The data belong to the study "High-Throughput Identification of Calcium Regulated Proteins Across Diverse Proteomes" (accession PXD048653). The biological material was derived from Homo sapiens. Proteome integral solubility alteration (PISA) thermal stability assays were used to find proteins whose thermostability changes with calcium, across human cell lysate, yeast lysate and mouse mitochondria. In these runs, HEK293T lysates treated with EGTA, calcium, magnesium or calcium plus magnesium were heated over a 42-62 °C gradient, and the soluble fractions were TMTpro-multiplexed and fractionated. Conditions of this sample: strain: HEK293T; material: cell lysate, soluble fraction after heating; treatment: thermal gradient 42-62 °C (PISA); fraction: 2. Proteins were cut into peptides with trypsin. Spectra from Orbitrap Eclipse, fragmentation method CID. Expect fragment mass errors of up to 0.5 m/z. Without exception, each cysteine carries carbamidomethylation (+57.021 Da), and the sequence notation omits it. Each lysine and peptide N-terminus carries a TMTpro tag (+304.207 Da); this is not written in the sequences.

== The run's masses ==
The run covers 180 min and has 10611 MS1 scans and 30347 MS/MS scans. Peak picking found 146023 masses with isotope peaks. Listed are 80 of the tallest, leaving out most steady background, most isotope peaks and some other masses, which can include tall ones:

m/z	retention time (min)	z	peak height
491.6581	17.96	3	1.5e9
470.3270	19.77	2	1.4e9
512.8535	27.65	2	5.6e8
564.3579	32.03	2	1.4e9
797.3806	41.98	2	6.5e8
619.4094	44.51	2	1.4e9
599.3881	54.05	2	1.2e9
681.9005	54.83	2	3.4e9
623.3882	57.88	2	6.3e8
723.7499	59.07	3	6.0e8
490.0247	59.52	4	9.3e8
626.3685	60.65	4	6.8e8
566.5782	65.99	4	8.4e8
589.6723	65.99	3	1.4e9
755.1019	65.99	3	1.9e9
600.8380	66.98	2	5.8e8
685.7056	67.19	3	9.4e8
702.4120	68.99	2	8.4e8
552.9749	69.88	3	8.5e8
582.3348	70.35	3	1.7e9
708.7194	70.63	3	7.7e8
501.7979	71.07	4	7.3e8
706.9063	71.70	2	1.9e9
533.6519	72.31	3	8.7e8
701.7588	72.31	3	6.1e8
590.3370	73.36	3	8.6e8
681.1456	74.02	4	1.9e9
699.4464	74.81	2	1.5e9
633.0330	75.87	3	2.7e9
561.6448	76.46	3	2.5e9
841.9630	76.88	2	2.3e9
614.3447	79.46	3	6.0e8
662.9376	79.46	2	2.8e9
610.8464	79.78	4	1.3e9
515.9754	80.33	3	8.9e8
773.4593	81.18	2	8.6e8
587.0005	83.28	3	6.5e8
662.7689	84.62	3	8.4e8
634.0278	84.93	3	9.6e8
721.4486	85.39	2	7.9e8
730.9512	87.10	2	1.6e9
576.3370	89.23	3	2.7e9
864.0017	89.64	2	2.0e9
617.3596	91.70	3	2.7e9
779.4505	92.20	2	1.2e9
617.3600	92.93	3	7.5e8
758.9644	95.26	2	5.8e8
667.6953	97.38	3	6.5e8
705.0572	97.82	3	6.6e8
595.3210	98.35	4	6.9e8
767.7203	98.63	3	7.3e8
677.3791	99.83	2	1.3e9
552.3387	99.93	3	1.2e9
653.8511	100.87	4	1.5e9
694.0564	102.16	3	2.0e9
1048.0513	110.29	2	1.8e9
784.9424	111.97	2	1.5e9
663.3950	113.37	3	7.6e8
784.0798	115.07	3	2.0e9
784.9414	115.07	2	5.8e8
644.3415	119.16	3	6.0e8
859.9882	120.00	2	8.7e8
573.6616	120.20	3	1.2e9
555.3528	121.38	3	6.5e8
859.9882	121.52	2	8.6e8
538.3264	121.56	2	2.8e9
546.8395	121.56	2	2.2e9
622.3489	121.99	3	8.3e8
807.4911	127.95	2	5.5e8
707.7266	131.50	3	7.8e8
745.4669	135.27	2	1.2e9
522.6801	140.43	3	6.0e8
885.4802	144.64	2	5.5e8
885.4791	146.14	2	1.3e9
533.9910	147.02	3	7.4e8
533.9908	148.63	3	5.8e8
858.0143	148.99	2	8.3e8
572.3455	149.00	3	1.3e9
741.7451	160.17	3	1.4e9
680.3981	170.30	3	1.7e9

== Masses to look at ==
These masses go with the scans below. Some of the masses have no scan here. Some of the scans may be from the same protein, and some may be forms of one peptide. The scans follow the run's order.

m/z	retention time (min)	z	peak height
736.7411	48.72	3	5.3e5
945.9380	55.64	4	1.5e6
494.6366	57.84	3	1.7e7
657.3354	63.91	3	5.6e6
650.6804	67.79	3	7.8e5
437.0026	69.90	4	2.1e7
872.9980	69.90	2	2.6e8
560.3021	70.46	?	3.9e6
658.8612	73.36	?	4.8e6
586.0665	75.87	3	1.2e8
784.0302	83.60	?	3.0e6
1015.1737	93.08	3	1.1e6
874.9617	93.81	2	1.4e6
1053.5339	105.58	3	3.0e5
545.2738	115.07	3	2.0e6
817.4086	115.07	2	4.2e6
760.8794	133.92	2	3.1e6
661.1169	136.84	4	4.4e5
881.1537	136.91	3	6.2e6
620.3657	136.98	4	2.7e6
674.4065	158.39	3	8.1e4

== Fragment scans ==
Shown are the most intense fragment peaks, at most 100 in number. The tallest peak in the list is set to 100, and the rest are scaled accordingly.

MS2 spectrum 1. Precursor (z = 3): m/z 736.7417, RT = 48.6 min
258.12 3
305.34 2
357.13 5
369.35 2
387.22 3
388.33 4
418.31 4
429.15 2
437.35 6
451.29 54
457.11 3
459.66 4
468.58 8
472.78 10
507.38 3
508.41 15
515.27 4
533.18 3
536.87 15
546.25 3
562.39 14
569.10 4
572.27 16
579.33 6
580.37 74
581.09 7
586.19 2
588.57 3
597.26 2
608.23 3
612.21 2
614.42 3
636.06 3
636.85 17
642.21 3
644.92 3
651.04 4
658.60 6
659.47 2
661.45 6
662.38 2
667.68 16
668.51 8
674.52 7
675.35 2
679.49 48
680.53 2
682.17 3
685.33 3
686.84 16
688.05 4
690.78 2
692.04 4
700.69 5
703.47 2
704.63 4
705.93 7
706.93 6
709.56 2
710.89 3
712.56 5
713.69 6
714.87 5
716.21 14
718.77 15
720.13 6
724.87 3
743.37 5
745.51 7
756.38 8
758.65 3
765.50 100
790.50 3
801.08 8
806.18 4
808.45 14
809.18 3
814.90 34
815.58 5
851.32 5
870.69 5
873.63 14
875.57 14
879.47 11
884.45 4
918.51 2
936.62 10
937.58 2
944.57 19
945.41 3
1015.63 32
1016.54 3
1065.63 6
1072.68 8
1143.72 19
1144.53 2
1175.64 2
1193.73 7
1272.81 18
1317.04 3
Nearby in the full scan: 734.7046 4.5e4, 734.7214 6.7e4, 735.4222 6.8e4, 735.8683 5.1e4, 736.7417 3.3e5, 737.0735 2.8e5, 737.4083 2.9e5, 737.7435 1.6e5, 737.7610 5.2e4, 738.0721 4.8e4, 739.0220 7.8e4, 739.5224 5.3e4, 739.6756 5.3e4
Peak annotations: 418.31 = b1, 451.29 = y1, 472.78 = b6(2+), 508.41 = b7(2+), 536.87 = b8(2+), 562.39 = y2-H2O, 572.27 = b9(2+), 580.37 = y2, 636.85 = b10(2+), 661.45 = y3-H2O, 662.38 = y3-H2O iso1, 674.52 = b3, 675.35 = b3 iso1, 679.49 = y3, 680.53 = y3 iso1, 745.51 = b4, 765.50 = b12(2+), 790.50 = y4-H2O, 808.45 = y4, 814.90 = b13(2+), 873.63 = b5, 879.47 = b14(2+), 936.62 = y5, 937.58 = y5 iso1, 944.57 = b6, 945.41 = b6 iso1, 1015.63 = b7, 1016.54 = b7 iso1, 1065.63 = y6, 1072.68 = b8, 1143.72 = b9, 1144.53 = b9 iso1, 1193.73 = y8, 1272.81 = b10
Leading candidate: LQQAQAAGAEQEVEK
Confidence: high
From: Flap endonuclease 1 (FEN1, P39748)

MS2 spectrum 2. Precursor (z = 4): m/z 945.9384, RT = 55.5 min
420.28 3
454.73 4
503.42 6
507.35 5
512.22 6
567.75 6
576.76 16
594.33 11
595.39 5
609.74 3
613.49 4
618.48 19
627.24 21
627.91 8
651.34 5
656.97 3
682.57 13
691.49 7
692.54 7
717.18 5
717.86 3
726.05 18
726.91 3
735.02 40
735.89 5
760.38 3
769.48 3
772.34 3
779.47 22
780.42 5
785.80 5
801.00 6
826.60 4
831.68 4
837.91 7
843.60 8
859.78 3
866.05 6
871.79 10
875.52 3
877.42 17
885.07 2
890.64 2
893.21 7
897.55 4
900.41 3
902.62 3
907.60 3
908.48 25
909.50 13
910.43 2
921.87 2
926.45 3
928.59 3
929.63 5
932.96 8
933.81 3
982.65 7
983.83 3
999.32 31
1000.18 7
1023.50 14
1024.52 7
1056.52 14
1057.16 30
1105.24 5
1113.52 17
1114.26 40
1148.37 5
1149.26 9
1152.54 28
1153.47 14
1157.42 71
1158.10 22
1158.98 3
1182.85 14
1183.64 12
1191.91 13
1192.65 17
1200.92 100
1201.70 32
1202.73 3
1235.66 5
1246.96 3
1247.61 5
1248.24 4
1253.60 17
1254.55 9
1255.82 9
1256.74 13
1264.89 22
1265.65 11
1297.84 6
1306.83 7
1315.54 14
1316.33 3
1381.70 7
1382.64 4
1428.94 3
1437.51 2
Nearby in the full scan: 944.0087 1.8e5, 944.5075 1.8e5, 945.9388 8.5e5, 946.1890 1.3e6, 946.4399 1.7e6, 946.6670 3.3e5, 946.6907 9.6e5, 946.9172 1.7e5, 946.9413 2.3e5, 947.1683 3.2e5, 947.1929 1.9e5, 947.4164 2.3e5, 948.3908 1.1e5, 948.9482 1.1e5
Peak annotations: 420.28 = b1, 507.35 = b2, 576.76 = b8(2+), 594.33 = b3, 595.39 = b3 iso1, 651.34 = b4, 735.02 = b11(2+), 779.47 = b5, 780.42 = b5 iso1, 843.60 = y23(3+), 877.42 = y24(3+), 908.48 = b6, 909.50 = b6 iso1, 982.65 = y8, 983.83 = y8 iso1, 999.32 = y18(2+) or b16(2+), 1023.50 = b7, 1024.52 = b7 iso1, 1056.52 = y19(2+), 1113.52 = y20(2+), 1152.54 = b8, 1153.47 = b8 iso1, 1157.42 = y21(2+), 1200.92 = y22(2+), 1253.60 = b9, 1254.55 = b9 iso1, 1255.82 = y23-H2O(2+), 1264.89 = y23(2+), 1315.54 = y24(2+), 1381.70 = b10, 1382.64 = b10 iso1
Leading candidate: DSSGQEDETQSSNDDPSQSVASQDAQEIIRPR
Confidence: high
From: Mesoderm induction early response protein 1 (MIER1, Q8N108)

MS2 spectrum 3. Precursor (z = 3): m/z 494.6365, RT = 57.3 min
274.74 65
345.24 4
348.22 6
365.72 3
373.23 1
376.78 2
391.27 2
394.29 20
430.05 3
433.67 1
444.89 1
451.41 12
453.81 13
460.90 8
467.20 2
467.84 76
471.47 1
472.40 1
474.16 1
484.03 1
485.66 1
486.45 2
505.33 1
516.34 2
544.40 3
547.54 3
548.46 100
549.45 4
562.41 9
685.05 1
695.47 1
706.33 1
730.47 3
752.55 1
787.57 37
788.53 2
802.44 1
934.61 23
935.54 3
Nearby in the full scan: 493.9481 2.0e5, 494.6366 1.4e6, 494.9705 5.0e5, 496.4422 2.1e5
Peak annotations: 274.74 = y2(2+), 348.22 = y3(2+), 365.72 = b5(2+), 376.78 = y4(2+), 394.29 = b6(2+), 451.41 = y1, 460.90 = y6(2+), 467.84 = b7(2+), 544.40 = b3-H2O, 548.46 = y2, 549.45 = y2 iso1, 562.41 = b3, 730.47 = b5, 752.55 = y4, 787.57 = b6, 788.53 = b6 iso1, 934.61 = b7, 935.54 = b7 iso1
Leading candidate: GVTPAGFPK
Confidence: high
From: Palladin (PALLD, Q8WX93)

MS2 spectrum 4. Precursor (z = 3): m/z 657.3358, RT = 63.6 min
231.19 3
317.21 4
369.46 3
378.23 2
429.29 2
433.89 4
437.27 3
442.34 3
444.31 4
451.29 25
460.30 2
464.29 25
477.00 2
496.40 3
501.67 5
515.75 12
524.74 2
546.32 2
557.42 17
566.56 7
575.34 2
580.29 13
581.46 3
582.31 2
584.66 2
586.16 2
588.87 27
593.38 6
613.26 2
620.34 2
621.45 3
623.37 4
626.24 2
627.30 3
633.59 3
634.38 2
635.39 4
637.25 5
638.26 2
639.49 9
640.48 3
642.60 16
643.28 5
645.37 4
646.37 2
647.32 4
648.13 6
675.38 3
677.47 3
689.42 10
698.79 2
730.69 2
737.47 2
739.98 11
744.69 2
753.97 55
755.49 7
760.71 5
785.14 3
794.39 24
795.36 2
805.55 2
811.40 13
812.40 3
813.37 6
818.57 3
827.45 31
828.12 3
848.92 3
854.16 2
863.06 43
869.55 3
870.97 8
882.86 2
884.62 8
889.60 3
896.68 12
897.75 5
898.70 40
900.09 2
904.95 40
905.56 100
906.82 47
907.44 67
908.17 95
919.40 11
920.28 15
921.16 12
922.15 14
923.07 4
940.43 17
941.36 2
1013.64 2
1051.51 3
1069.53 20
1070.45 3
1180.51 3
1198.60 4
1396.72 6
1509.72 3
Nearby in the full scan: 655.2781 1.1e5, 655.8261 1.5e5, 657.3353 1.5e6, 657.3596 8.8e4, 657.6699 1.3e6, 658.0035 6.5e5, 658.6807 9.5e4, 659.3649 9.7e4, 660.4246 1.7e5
Peak annotations: 317.21 = y3, 451.29 = b5(2+), 464.29 = y4, 515.75 = b6(2+), 557.42 = b2-NH3, 575.34 = y5-H2O, 580.29 = b7(2+), 593.38 = y5, 689.42 = b8(2+), 753.97 = b9(2+), 794.39 = y6-NH3, 795.36 = y6-NH3 iso1, 811.40 = y6, 812.40 = y6 iso1, 827.45 = b10(2+), 863.06 = b11(2+), 898.70 = b12(2+), 940.43 = y7, 941.36 = y7 iso1, 1069.53 = y8, 1070.45 = y8 iso1, 1198.60 = y9, 1396.72 = y11, 1509.72 = y12
Leading candidate: RLPTEEEW[+31.9898]EFAAR
Confidence: fairly high
From: Inactive C-alpha-formylglycine-generating enzyme 2 (SUMF2, Q8NBJ7)

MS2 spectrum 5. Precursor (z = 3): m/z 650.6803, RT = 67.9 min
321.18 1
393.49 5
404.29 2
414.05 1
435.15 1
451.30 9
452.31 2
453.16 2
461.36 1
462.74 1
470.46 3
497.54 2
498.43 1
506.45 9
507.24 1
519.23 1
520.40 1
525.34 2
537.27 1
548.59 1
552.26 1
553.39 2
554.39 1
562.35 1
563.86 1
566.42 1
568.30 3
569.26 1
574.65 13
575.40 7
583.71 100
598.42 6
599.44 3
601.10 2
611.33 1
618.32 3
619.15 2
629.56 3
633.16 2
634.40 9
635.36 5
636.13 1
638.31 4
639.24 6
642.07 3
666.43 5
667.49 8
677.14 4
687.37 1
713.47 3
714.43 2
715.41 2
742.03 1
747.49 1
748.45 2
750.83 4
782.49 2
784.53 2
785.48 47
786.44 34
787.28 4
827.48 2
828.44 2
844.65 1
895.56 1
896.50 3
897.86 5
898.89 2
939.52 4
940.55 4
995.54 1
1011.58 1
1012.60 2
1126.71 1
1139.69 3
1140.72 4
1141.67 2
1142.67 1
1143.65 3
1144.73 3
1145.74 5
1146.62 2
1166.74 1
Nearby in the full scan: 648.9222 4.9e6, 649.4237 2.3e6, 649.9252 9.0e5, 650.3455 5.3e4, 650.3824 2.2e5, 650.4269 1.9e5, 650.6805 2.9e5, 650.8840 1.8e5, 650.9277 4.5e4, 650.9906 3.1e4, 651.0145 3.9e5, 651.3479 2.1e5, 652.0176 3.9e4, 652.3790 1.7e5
Peak annotations: 451.30 = y1, 452.31 = y1 iso1, 470.46 = b6(2+), 506.45 = y6(2+), 553.39 = b8-H2O(2+), 574.65 = y8-H2O(2+) or y8-NH3(2+), 583.71 = y8(2+), 598.42 = y2, 599.44 = y2 iso1, 785.48 = b4, 827.48 = y4, 896.50 = y5-H2O, 939.52 = b6
Leading candidate: YGLM[+15.9949]PGPSNDFK
Confidence: high
From: Zinc finger and BTB domain-containing protein 10 (ZBTB10, Q96DT7)

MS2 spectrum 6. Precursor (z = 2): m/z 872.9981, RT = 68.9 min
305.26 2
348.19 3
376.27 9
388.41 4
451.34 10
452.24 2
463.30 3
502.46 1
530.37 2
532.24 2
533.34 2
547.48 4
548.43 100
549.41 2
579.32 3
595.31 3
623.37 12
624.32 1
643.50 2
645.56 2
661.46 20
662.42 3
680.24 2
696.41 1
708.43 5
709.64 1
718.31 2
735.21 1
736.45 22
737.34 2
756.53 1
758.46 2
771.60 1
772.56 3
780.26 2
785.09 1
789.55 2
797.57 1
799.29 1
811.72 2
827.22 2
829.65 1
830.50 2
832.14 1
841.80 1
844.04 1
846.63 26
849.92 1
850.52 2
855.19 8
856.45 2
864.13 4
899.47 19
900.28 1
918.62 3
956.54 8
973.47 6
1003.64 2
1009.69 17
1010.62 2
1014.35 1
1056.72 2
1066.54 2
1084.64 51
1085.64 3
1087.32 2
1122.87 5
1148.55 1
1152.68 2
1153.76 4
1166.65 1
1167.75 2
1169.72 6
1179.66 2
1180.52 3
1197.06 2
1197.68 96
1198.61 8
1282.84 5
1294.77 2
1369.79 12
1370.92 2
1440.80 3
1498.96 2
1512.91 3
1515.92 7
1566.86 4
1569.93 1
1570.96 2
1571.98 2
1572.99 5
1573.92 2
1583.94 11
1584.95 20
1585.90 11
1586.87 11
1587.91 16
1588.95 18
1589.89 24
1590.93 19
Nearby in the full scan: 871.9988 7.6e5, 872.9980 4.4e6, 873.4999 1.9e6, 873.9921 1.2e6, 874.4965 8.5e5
Peak annotations: 348.19 = a1, 376.27 = b1, 451.34 = y1, 452.24 = y1 iso1, 463.30 = b2, 548.43 = y2, 549.41 = y2 iso1, 595.31 = a3, 623.37 = b3, 624.32 = b3 iso1, 643.50 = y3-H2O, 661.46 = y3, 662.42 = y3 iso1, 708.43 = a4, 736.45 = b4, 737.34 = b4 iso1, 772.56 = y4-NH3, 789.55 = y4, 846.63 = y5, 864.13 = precursor-H2O(2+), 899.47 = b5, 900.28 = b5 iso1, 956.54 = b6, 1009.69 = y6, 1010.62 = y6 iso1, 1084.64 = b7, 1085.64 = b7 iso1, 1122.87 = y7, 1169.72 = a8, 1179.66 = b8-H2O, 1197.68 = b8, 1198.61 = b8 iso1, 1282.84 = y8, 1294.77 = b9, 1369.79 = y9, 1370.92 = y9 iso1
Leading candidate: ASCLYGQLPK
Confidence: high
From: Glutathione S-transferase P (GSTP1, P09211)

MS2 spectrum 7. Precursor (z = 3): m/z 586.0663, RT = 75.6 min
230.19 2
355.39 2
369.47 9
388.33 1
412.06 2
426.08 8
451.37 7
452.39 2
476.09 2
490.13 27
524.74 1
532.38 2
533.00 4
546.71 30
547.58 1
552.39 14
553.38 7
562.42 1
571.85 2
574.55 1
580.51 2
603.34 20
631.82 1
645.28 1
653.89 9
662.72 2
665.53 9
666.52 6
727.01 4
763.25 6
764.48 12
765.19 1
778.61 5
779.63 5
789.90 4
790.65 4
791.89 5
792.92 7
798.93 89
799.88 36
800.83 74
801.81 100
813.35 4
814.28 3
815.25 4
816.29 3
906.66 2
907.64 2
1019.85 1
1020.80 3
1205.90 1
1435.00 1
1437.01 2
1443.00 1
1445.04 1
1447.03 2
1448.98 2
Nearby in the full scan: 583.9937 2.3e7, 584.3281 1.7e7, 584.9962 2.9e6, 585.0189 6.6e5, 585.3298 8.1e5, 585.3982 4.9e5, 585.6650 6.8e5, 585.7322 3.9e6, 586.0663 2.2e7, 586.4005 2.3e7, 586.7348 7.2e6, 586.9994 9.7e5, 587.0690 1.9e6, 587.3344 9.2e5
Peak annotations: 369.47 = b1(2+), 426.08 = b2(2+), 451.37 = y1, 452.39 = y1 iso1, 490.13 = b3(2+), 546.71 = b4(2+), 552.39 = y2, 553.38 = y2 iso1, 603.34 = b5(2+), 653.89 = b6(2+), 665.53 = y3, 778.61 = y4, 906.66 = y5
Leading candidate: KLQLLTK
Confidence: high
From: Axin interactor, dorsalization-associated protein (AIDA, Q96BJ3)

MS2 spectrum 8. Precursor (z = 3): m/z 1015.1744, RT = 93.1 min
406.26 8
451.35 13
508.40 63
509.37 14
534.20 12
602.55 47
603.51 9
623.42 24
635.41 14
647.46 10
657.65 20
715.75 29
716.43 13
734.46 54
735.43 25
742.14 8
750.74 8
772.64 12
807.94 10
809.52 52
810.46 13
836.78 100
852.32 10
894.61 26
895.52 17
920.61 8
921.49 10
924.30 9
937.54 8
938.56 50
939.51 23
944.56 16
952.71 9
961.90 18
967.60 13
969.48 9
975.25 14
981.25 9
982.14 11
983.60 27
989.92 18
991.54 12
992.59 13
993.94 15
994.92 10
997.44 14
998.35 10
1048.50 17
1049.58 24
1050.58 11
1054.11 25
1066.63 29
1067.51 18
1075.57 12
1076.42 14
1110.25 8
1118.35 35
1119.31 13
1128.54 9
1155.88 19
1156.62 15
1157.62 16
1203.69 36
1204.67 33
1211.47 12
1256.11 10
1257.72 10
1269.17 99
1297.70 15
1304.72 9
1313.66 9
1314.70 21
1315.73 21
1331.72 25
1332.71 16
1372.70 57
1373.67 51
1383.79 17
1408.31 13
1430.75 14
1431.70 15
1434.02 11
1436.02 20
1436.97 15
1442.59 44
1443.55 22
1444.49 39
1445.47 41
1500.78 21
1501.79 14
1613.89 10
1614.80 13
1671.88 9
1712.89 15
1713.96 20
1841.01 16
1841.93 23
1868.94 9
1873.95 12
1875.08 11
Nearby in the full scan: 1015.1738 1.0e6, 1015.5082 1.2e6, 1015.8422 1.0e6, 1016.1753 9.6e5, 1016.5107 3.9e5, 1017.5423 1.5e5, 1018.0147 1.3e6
Peak annotations: 406.26 = b1, 451.35 = y1, 508.40 = y2, 509.37 = y2 iso1, 602.55 = y7(2+), 623.42 = y3, 635.41 = b3, 734.46 = b4, 735.43 = b4 iso1, 772.64 = y10(2+), 809.52 = y4, 810.46 = y4 iso1, 836.78 = y12(2+), 938.56 = y5, 939.51 = y5 iso1, 944.56 = y14(2+), 991.54 = b6-H2O, 1049.58 = y6-NH3, 1050.58 = y6-NH3 iso1, 1066.63 = y6, 1067.51 = y6 iso1, 1075.57 = y16(2+), 1118.35 = b17(2+), 1155.88 = y17(2+), 1156.62 = b7, 1203.69 = y7, 1204.67 = y7 iso1, 1211.47 = b18(2+), 1257.72 = b8, 1314.70 = y8-NH3, 1315.73 = y8-NH3 iso1, 1331.72 = y8, 1332.71 = y8 iso1, 1372.70 = b9, 1373.67 = b9 iso1, 1430.75 = y9, 1431.70 = y9 iso1, 1500.78 = b11, 1501.79 = b11 iso1, 1613.89 = b12, 1671.88 = y12, 1712.89 = b13, 1713.96 = b13 iso1, 1841.01 = b14
Leading candidate: TQTVCN[+0.9840]FTDGALVQHQEWDGK
Confidence: fairly high
From: Fatty acid-binding protein 5 (FABP5, Q01469) (or a close relative)

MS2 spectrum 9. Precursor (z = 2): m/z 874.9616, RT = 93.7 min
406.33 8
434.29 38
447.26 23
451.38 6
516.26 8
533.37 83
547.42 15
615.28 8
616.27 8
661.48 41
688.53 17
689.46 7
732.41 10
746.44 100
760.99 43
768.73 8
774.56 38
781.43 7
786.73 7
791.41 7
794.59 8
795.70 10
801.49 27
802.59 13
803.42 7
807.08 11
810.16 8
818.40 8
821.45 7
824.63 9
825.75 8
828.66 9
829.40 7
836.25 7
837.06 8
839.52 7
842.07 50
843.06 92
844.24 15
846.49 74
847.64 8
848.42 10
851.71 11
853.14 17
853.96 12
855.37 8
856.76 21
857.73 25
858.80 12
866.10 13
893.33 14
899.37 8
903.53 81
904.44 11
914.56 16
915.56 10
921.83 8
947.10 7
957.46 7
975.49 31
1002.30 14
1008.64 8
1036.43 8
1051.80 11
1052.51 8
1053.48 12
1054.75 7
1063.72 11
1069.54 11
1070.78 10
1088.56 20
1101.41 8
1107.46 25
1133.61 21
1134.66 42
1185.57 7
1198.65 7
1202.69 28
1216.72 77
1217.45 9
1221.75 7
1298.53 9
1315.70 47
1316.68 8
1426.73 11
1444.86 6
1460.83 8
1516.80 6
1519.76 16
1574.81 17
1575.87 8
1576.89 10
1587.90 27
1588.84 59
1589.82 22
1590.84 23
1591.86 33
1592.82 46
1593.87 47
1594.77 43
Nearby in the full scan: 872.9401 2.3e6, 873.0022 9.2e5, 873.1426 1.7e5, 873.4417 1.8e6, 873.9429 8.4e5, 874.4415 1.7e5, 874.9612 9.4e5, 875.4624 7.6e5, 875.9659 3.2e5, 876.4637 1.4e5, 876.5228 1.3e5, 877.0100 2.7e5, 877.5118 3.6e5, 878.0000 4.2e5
Peak annotations: 406.33 = a1, 434.29 = b1, 533.37 = y4, 547.42 = b2, 661.48 = b3, 732.41 = y6-NH3, 774.56 = b4, 829.40 = y7-NH3, 846.49 = y7, 847.64 = y7 iso1, 866.10 = precursor-H2O(2+), 903.53 = b5, 904.44 = b5 iso1, 957.46 = y8-H2O, 975.49 = y8, 1088.56 = y9, 1185.57 = y10-NH3, 1198.65 = b8-H2O, 1202.69 = y10, 1216.72 = b8, 1315.70 = y11, 1316.68 = y11 iso1, 1460.83 = b10, 1574.81 = b11, 1575.87 = b11 iso1
Leading candidate: ELNIEPTDLMNR
Confidence: high
From: cGMP-specific 3',5'-cyclic phosphodiesterase (PDE5A, O76074)

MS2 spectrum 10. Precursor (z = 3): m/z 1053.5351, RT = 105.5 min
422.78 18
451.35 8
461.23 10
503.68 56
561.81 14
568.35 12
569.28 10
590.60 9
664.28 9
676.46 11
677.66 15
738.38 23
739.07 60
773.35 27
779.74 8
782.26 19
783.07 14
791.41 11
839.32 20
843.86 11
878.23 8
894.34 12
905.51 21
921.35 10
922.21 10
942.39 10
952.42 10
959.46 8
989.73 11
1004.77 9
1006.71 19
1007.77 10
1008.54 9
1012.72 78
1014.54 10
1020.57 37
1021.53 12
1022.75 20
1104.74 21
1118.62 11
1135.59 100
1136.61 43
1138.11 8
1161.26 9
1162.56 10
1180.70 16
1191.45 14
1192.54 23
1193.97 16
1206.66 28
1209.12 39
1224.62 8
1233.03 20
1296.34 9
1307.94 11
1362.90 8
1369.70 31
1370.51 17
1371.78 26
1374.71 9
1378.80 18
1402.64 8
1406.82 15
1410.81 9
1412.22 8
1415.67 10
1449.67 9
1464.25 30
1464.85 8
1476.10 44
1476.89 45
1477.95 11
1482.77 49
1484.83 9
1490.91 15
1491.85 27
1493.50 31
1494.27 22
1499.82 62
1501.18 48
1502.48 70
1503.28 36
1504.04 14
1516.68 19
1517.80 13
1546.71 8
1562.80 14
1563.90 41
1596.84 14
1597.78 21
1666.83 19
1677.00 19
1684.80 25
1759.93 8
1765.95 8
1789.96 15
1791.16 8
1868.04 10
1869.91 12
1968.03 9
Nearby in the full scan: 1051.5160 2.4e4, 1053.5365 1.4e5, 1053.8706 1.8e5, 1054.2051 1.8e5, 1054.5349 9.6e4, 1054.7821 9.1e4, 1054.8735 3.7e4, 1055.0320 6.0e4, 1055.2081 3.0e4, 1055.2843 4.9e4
Peak annotations: 676.46 = b3, 782.26 = y11(2+), 839.32 = y12(2+), 905.51 = b5, 989.73 = y6-NH3, 1006.71 = y6, 1007.77 = y6 iso1, 1012.72 = y15(2+), 1020.57 = b6, 1021.53 = b6 iso1, 1104.74 = y7-NH3, 1118.62 = y17-H2O(2+) or b7-NH3, 1135.59 = b7, 1136.61 = b7 iso1, 1206.66 = b8, 1369.70 = b9, 1370.51 = b9 iso1, 1378.80 = y9, 1464.85 = b10-H2O, 1476.10 = y10, 1482.77 = b10, 1562.80 = y11, 1596.84 = b11, 1677.00 = y12, 1789.96 = y13, 1791.16 = y13 iso1
Leading candidate: LEENDDDAYLNSPWADNTALKR
Confidence: high
From: Cilia- and flagella-associated protein 298 (CFAP298, P57076)

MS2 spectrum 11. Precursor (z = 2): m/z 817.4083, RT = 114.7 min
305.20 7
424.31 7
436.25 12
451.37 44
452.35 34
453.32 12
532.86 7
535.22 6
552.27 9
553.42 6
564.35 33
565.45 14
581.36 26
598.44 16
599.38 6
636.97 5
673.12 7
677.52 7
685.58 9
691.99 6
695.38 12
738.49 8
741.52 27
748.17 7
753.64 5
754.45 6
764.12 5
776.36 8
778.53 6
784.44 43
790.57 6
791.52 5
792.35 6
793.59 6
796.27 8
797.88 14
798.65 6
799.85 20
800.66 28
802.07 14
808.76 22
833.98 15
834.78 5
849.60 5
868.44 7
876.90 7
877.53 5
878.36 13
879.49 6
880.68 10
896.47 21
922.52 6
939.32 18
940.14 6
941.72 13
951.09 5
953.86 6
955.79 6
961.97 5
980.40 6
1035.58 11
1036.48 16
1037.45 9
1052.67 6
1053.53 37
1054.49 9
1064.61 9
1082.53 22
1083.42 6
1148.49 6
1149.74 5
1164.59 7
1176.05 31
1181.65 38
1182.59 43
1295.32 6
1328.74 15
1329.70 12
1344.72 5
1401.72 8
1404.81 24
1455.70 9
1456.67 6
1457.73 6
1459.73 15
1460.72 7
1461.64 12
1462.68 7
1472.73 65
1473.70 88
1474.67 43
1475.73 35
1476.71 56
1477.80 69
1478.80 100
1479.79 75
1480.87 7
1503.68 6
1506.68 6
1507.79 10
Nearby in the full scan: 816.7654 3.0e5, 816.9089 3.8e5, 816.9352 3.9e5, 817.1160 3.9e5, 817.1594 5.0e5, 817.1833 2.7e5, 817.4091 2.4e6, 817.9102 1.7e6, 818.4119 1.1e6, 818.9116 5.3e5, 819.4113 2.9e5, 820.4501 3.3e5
Peak annotations: 424.31 = a1, 436.25 = y3-NH3, 535.22 = y4-NH3, 552.27 = y4, 581.36 = b2, 677.52 = b3-H2O, 695.38 = b3, 738.49 = y5, 792.35 = b4-NH3, 808.76 = precursor-H2O(2+), 868.44 = a5, 896.47 = b5, 922.52 = y7-NH3, 1035.58 = y8-H2O, 1036.48 = y8-NH3, 1037.45 = y8-NH3 iso1, 1053.53 = y8, 1054.49 = y8 iso1, 1064.61 = b6-H2O, 1082.53 = b6, 1083.42 = b6 iso1, 1181.65 = b7, 1182.59 = y9, 1328.74 = b8, 1329.70 = b8 iso1, 1459.73 = b9, 1460.72 = b9 iso1
Leading candidate: FENNSWVFMR
Confidence: high
From: mRNA-capping enzyme (RNGTT, O60942)

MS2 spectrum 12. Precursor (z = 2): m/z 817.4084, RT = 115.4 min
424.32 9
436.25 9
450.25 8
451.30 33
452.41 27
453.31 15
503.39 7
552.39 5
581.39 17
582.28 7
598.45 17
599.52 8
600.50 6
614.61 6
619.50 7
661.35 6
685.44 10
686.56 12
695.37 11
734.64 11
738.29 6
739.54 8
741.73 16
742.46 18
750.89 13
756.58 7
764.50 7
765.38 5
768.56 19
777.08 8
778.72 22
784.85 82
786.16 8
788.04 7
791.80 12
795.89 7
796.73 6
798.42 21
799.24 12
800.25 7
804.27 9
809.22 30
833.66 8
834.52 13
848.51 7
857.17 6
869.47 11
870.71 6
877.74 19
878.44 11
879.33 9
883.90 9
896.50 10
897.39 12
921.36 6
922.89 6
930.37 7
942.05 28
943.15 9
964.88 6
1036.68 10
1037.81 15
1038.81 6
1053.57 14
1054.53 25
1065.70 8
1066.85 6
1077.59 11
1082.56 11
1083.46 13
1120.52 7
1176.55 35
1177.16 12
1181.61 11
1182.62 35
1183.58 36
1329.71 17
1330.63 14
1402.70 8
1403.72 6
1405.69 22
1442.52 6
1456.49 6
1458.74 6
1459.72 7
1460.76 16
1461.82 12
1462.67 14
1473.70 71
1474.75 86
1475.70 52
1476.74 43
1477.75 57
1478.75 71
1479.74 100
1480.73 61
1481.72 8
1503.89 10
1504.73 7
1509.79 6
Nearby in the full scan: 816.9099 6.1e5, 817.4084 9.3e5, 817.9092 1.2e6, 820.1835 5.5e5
Same precursor as scan 11. The peaks in common include that scan's b5, b6, b7, b9, y4, y5, y8 and y9.
Peak annotations: 424.32 = a1, 436.25 = y3-NH3, 552.39 = y4, 581.39 = b2, 582.28 = b2 iso1, 695.37 = b3, 738.29 = y5, 878.44 = b5-H2O, 896.50 = b5, 921.36 = y7-H2O, 1053.57 = y8, 1065.70 = b6-NH3, 1066.85 = b6-NH3 iso1, 1082.56 = b6, 1181.61 = b7, 1182.62 = y9, 1459.72 = b9
Leading candidate: FENNSWVFMR
Confidence: fairly high
From: mRNA-capping enzyme (RNGTT, O60942)

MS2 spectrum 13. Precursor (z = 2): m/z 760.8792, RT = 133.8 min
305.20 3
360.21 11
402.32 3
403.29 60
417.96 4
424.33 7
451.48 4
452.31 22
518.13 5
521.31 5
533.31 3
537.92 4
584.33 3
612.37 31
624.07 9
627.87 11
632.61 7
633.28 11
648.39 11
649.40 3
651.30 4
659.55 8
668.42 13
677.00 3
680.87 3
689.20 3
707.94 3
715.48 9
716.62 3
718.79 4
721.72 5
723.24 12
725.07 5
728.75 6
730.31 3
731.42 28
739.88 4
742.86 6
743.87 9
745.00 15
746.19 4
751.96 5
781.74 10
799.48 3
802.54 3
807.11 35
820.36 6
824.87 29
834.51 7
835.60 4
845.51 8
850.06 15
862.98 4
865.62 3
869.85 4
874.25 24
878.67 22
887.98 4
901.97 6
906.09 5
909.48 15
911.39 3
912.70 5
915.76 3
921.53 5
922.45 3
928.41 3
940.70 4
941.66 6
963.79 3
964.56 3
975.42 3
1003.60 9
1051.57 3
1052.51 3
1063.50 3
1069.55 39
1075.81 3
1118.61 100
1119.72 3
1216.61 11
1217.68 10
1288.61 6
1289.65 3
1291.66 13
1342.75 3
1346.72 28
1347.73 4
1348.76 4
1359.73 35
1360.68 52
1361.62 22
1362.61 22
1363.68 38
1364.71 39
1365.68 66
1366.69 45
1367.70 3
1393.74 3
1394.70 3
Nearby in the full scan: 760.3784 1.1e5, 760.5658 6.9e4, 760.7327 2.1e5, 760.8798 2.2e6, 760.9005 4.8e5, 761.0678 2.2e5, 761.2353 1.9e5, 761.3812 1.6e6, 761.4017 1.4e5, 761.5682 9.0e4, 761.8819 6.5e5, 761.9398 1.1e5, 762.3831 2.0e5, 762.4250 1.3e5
Peak annotations: 403.29 = y3, 424.33 = a1, 452.31 = b1, 584.33 = a2, 612.37 = b2, 648.39 = y5-NH3, 649.40 = y5-NH3 iso1, 731.42 = a3, 751.96 = precursor-H2O(2+), 909.48 = y7, 1003.60 = b5, 1051.57 = y8-H2O, 1052.51 = y8-NH3, 1069.55 = y8, 1118.61 = b6, 1119.72 = b6 iso1, 1217.68 = b7, 1346.72 = b8, 1347.73 = b8 iso1
Leading candidate: FCFPFDVER
Confidence: high
From: DENN domain-containing protein 1B (DENND1B, Q6P3S1) (or a close relative)

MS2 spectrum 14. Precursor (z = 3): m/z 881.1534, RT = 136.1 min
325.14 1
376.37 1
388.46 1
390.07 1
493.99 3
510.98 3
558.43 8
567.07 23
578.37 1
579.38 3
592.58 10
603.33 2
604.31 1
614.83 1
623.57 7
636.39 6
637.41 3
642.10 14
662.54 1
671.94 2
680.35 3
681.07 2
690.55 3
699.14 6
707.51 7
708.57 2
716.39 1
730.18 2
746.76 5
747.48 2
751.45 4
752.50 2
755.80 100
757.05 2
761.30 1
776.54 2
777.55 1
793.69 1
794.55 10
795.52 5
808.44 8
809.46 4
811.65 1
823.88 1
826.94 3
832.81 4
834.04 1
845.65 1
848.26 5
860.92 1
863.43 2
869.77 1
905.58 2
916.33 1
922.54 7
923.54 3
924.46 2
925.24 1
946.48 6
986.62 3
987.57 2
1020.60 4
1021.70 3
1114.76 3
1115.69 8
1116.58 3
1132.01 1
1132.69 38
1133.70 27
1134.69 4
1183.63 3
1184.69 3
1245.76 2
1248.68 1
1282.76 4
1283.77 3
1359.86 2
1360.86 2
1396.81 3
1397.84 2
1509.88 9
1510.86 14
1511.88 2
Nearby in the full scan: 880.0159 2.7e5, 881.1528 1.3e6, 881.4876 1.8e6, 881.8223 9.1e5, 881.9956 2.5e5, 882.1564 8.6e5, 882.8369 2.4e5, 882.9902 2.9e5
Peak annotations: 567.07 = y8(2+), 579.38 = y2, 592.58 = b8(2+), 623.57 = y9(2+), 642.10 = b9(2+), 680.35 = y10(2+), 699.14 = b10(2+), 707.51 = b4, 708.57 = b4 iso1, 751.45 = y4, 752.50 = y4 iso1, 755.80 = b11(2+), 776.54 = b5-H2O, 777.55 = b5-H2O iso1, 794.55 = b5, 795.52 = b5 iso1, 808.44 = y5, 809.46 = y5 iso1, 905.58 = y6-NH3, 922.54 = y6, 923.54 = y6 iso1, 1020.60 = b7, 1021.70 = b7 iso1, 1115.69 = y8-NH3, 1116.58 = y8-NH3 iso1, 1132.69 = y8, 1183.63 = b8, 1245.76 = y9, 1282.76 = b9, 1283.77 = b9 iso1, 1396.81 = b10, 1397.84 = b10 iso1, 1509.88 = b11
Leading candidate: AFLASPEYVNLPINGN[+0.9840]GKQ
Confidence: fairly high
From: Glutathione S-transferase P (GSTP1, P09211)

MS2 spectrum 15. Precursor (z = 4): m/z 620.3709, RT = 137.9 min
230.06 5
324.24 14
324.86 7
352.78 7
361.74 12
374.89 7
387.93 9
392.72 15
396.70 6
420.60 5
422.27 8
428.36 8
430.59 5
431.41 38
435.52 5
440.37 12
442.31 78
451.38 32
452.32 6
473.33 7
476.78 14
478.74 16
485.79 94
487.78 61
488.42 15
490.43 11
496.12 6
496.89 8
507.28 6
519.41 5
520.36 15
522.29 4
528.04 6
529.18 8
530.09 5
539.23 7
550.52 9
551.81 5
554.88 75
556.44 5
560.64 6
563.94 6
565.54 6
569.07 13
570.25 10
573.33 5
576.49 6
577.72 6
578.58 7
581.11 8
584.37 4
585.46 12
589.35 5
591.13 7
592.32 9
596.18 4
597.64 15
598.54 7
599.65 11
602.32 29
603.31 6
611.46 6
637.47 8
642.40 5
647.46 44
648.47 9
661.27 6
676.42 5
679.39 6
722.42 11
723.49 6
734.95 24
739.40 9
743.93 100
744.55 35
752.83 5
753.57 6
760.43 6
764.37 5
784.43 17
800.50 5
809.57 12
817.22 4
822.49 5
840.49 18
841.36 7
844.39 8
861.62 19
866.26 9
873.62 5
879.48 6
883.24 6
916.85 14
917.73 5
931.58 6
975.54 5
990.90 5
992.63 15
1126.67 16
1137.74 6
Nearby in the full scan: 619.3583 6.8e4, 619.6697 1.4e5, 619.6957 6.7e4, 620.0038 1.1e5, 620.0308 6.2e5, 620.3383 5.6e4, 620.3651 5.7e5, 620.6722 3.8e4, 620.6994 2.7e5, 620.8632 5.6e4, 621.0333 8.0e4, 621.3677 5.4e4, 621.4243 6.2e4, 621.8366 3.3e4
Peak annotations: 324.24 = y3(2+), 431.41 = y5(2+), 451.38 = y1, 452.32 = y1 iso1, 473.33 = b2-H2O, 550.52 = y2, 647.46 = y3, 648.47 = y3 iso1, 679.39 = b4, 734.95 = y11-H2O(2+), 743.93 = y11(2+) or b12-H2O(2+), 809.57 = b13(2+), 861.62 = y5, 866.26 = b14(2+), 879.48 = b6, 916.85 = b15(2+), 992.63 = b7
Leading candidate: SVSTLSLPESQALLTPVK
Confidence: high
From: Pleckstrin homology domain-containing family G member 1 (PLEKHG1, Q9ULL1)

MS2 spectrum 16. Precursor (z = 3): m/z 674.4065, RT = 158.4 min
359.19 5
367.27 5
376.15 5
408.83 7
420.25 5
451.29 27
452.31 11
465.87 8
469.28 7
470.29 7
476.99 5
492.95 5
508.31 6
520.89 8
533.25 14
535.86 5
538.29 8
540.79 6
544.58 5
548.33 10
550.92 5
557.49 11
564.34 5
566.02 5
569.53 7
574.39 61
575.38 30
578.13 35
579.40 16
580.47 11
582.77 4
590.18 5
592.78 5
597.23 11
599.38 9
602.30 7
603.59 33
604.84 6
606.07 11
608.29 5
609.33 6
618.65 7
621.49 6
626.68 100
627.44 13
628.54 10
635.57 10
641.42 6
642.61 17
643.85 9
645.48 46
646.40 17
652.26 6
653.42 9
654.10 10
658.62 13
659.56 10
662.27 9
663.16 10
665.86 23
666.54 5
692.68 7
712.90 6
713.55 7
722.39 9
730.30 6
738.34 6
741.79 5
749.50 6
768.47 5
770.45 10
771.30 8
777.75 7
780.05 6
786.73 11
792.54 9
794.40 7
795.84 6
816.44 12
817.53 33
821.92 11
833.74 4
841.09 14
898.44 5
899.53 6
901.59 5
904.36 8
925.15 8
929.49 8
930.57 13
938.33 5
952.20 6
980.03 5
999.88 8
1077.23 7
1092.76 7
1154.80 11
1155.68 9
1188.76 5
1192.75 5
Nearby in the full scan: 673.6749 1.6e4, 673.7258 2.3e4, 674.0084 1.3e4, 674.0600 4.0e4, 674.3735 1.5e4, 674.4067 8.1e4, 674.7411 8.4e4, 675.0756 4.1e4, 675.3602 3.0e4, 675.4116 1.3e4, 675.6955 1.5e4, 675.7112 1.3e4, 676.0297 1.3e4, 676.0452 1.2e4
Peak annotations: 451.29 = y1, 452.31 = y1 iso1, 574.39 = b3, 575.38 = b3 iso1, 578.13 = y6(2+), 603.59 = b9(2+), 626.68 = y7(2+), 645.48 = a4, 770.45 = b5, 816.44 = y3, 929.49 = y4, 1092.76 = b8, 1154.80 = y6, 1155.68 = y6 iso1
Leading candidate: VLGVPPPQIFW[+31.9898]K
Confidence: fairly high
From: Palladin (PALLD, Q8WX93)

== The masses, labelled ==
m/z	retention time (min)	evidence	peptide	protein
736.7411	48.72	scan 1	LQQAQAAGAEQEVEK	FEN1
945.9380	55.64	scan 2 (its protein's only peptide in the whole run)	DSSGQEDETQSSNDDPSQSVASQDAQEIIRPR	MIER1 (rests on one peptide)
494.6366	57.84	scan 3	GVTPAGFPK	PALLD
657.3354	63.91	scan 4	RLPTEEEW[+31.9898]EFAAR	SUMF2
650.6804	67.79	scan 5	YGLM[+15.9949]PGPSNDFK	ZBTB10
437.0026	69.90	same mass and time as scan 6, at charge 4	ASCLYGQLPK	GSTP1
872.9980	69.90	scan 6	ASCLYGQLPK	GSTP1
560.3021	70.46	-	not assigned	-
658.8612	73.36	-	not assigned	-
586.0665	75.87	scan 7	KLQLLTK	AIDA
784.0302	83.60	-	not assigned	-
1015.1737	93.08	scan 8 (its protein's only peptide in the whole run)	TQTVCN[+0.9840]FTDGALVQHQEWDGK	FABP5 (or a close relative) (rests on one peptide)
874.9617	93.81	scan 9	ELNIEPTDLMNR	PDE5A
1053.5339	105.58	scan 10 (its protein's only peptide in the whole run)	LEENDDDAYLNSPWADNTALKR	CFAP298 (rests on one peptide)
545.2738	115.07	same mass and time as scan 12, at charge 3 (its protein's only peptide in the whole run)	FENNSWVFMR	RNGTT (rests on one peptide)
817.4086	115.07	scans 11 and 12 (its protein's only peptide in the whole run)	FENNSWVFMR	RNGTT (rests on one peptide)
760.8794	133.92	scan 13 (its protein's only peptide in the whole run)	FCFPFDVER	DENND1B (or a close relative) (rests on one peptide)
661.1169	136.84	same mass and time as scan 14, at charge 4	AFLASPEYVNLPINGN[+0.9840]GKQ	GSTP1
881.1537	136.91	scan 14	AFLASPEYVNLPINGN[+0.9840]GKQ	GSTP1
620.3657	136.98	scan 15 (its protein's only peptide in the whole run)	SVSTLSLPESQALLTPVK	PLEKHG1 (rests on one peptide)
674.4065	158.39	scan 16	VLGVPPPQIFW[+31.9898]K	PALLD

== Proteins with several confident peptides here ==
- Scans 3 and 16: 2 peptides of Palladin (PALLD, Q8WX93). These scans cover residues 875-883 and 1257-1268 of its 1383 residues.
- Scans 6 and 14: 2 peptides of Glutathione S-transferase P (GSTP1, P09211). These scans cover residues 46-55 and 192-210 of its 210 residues.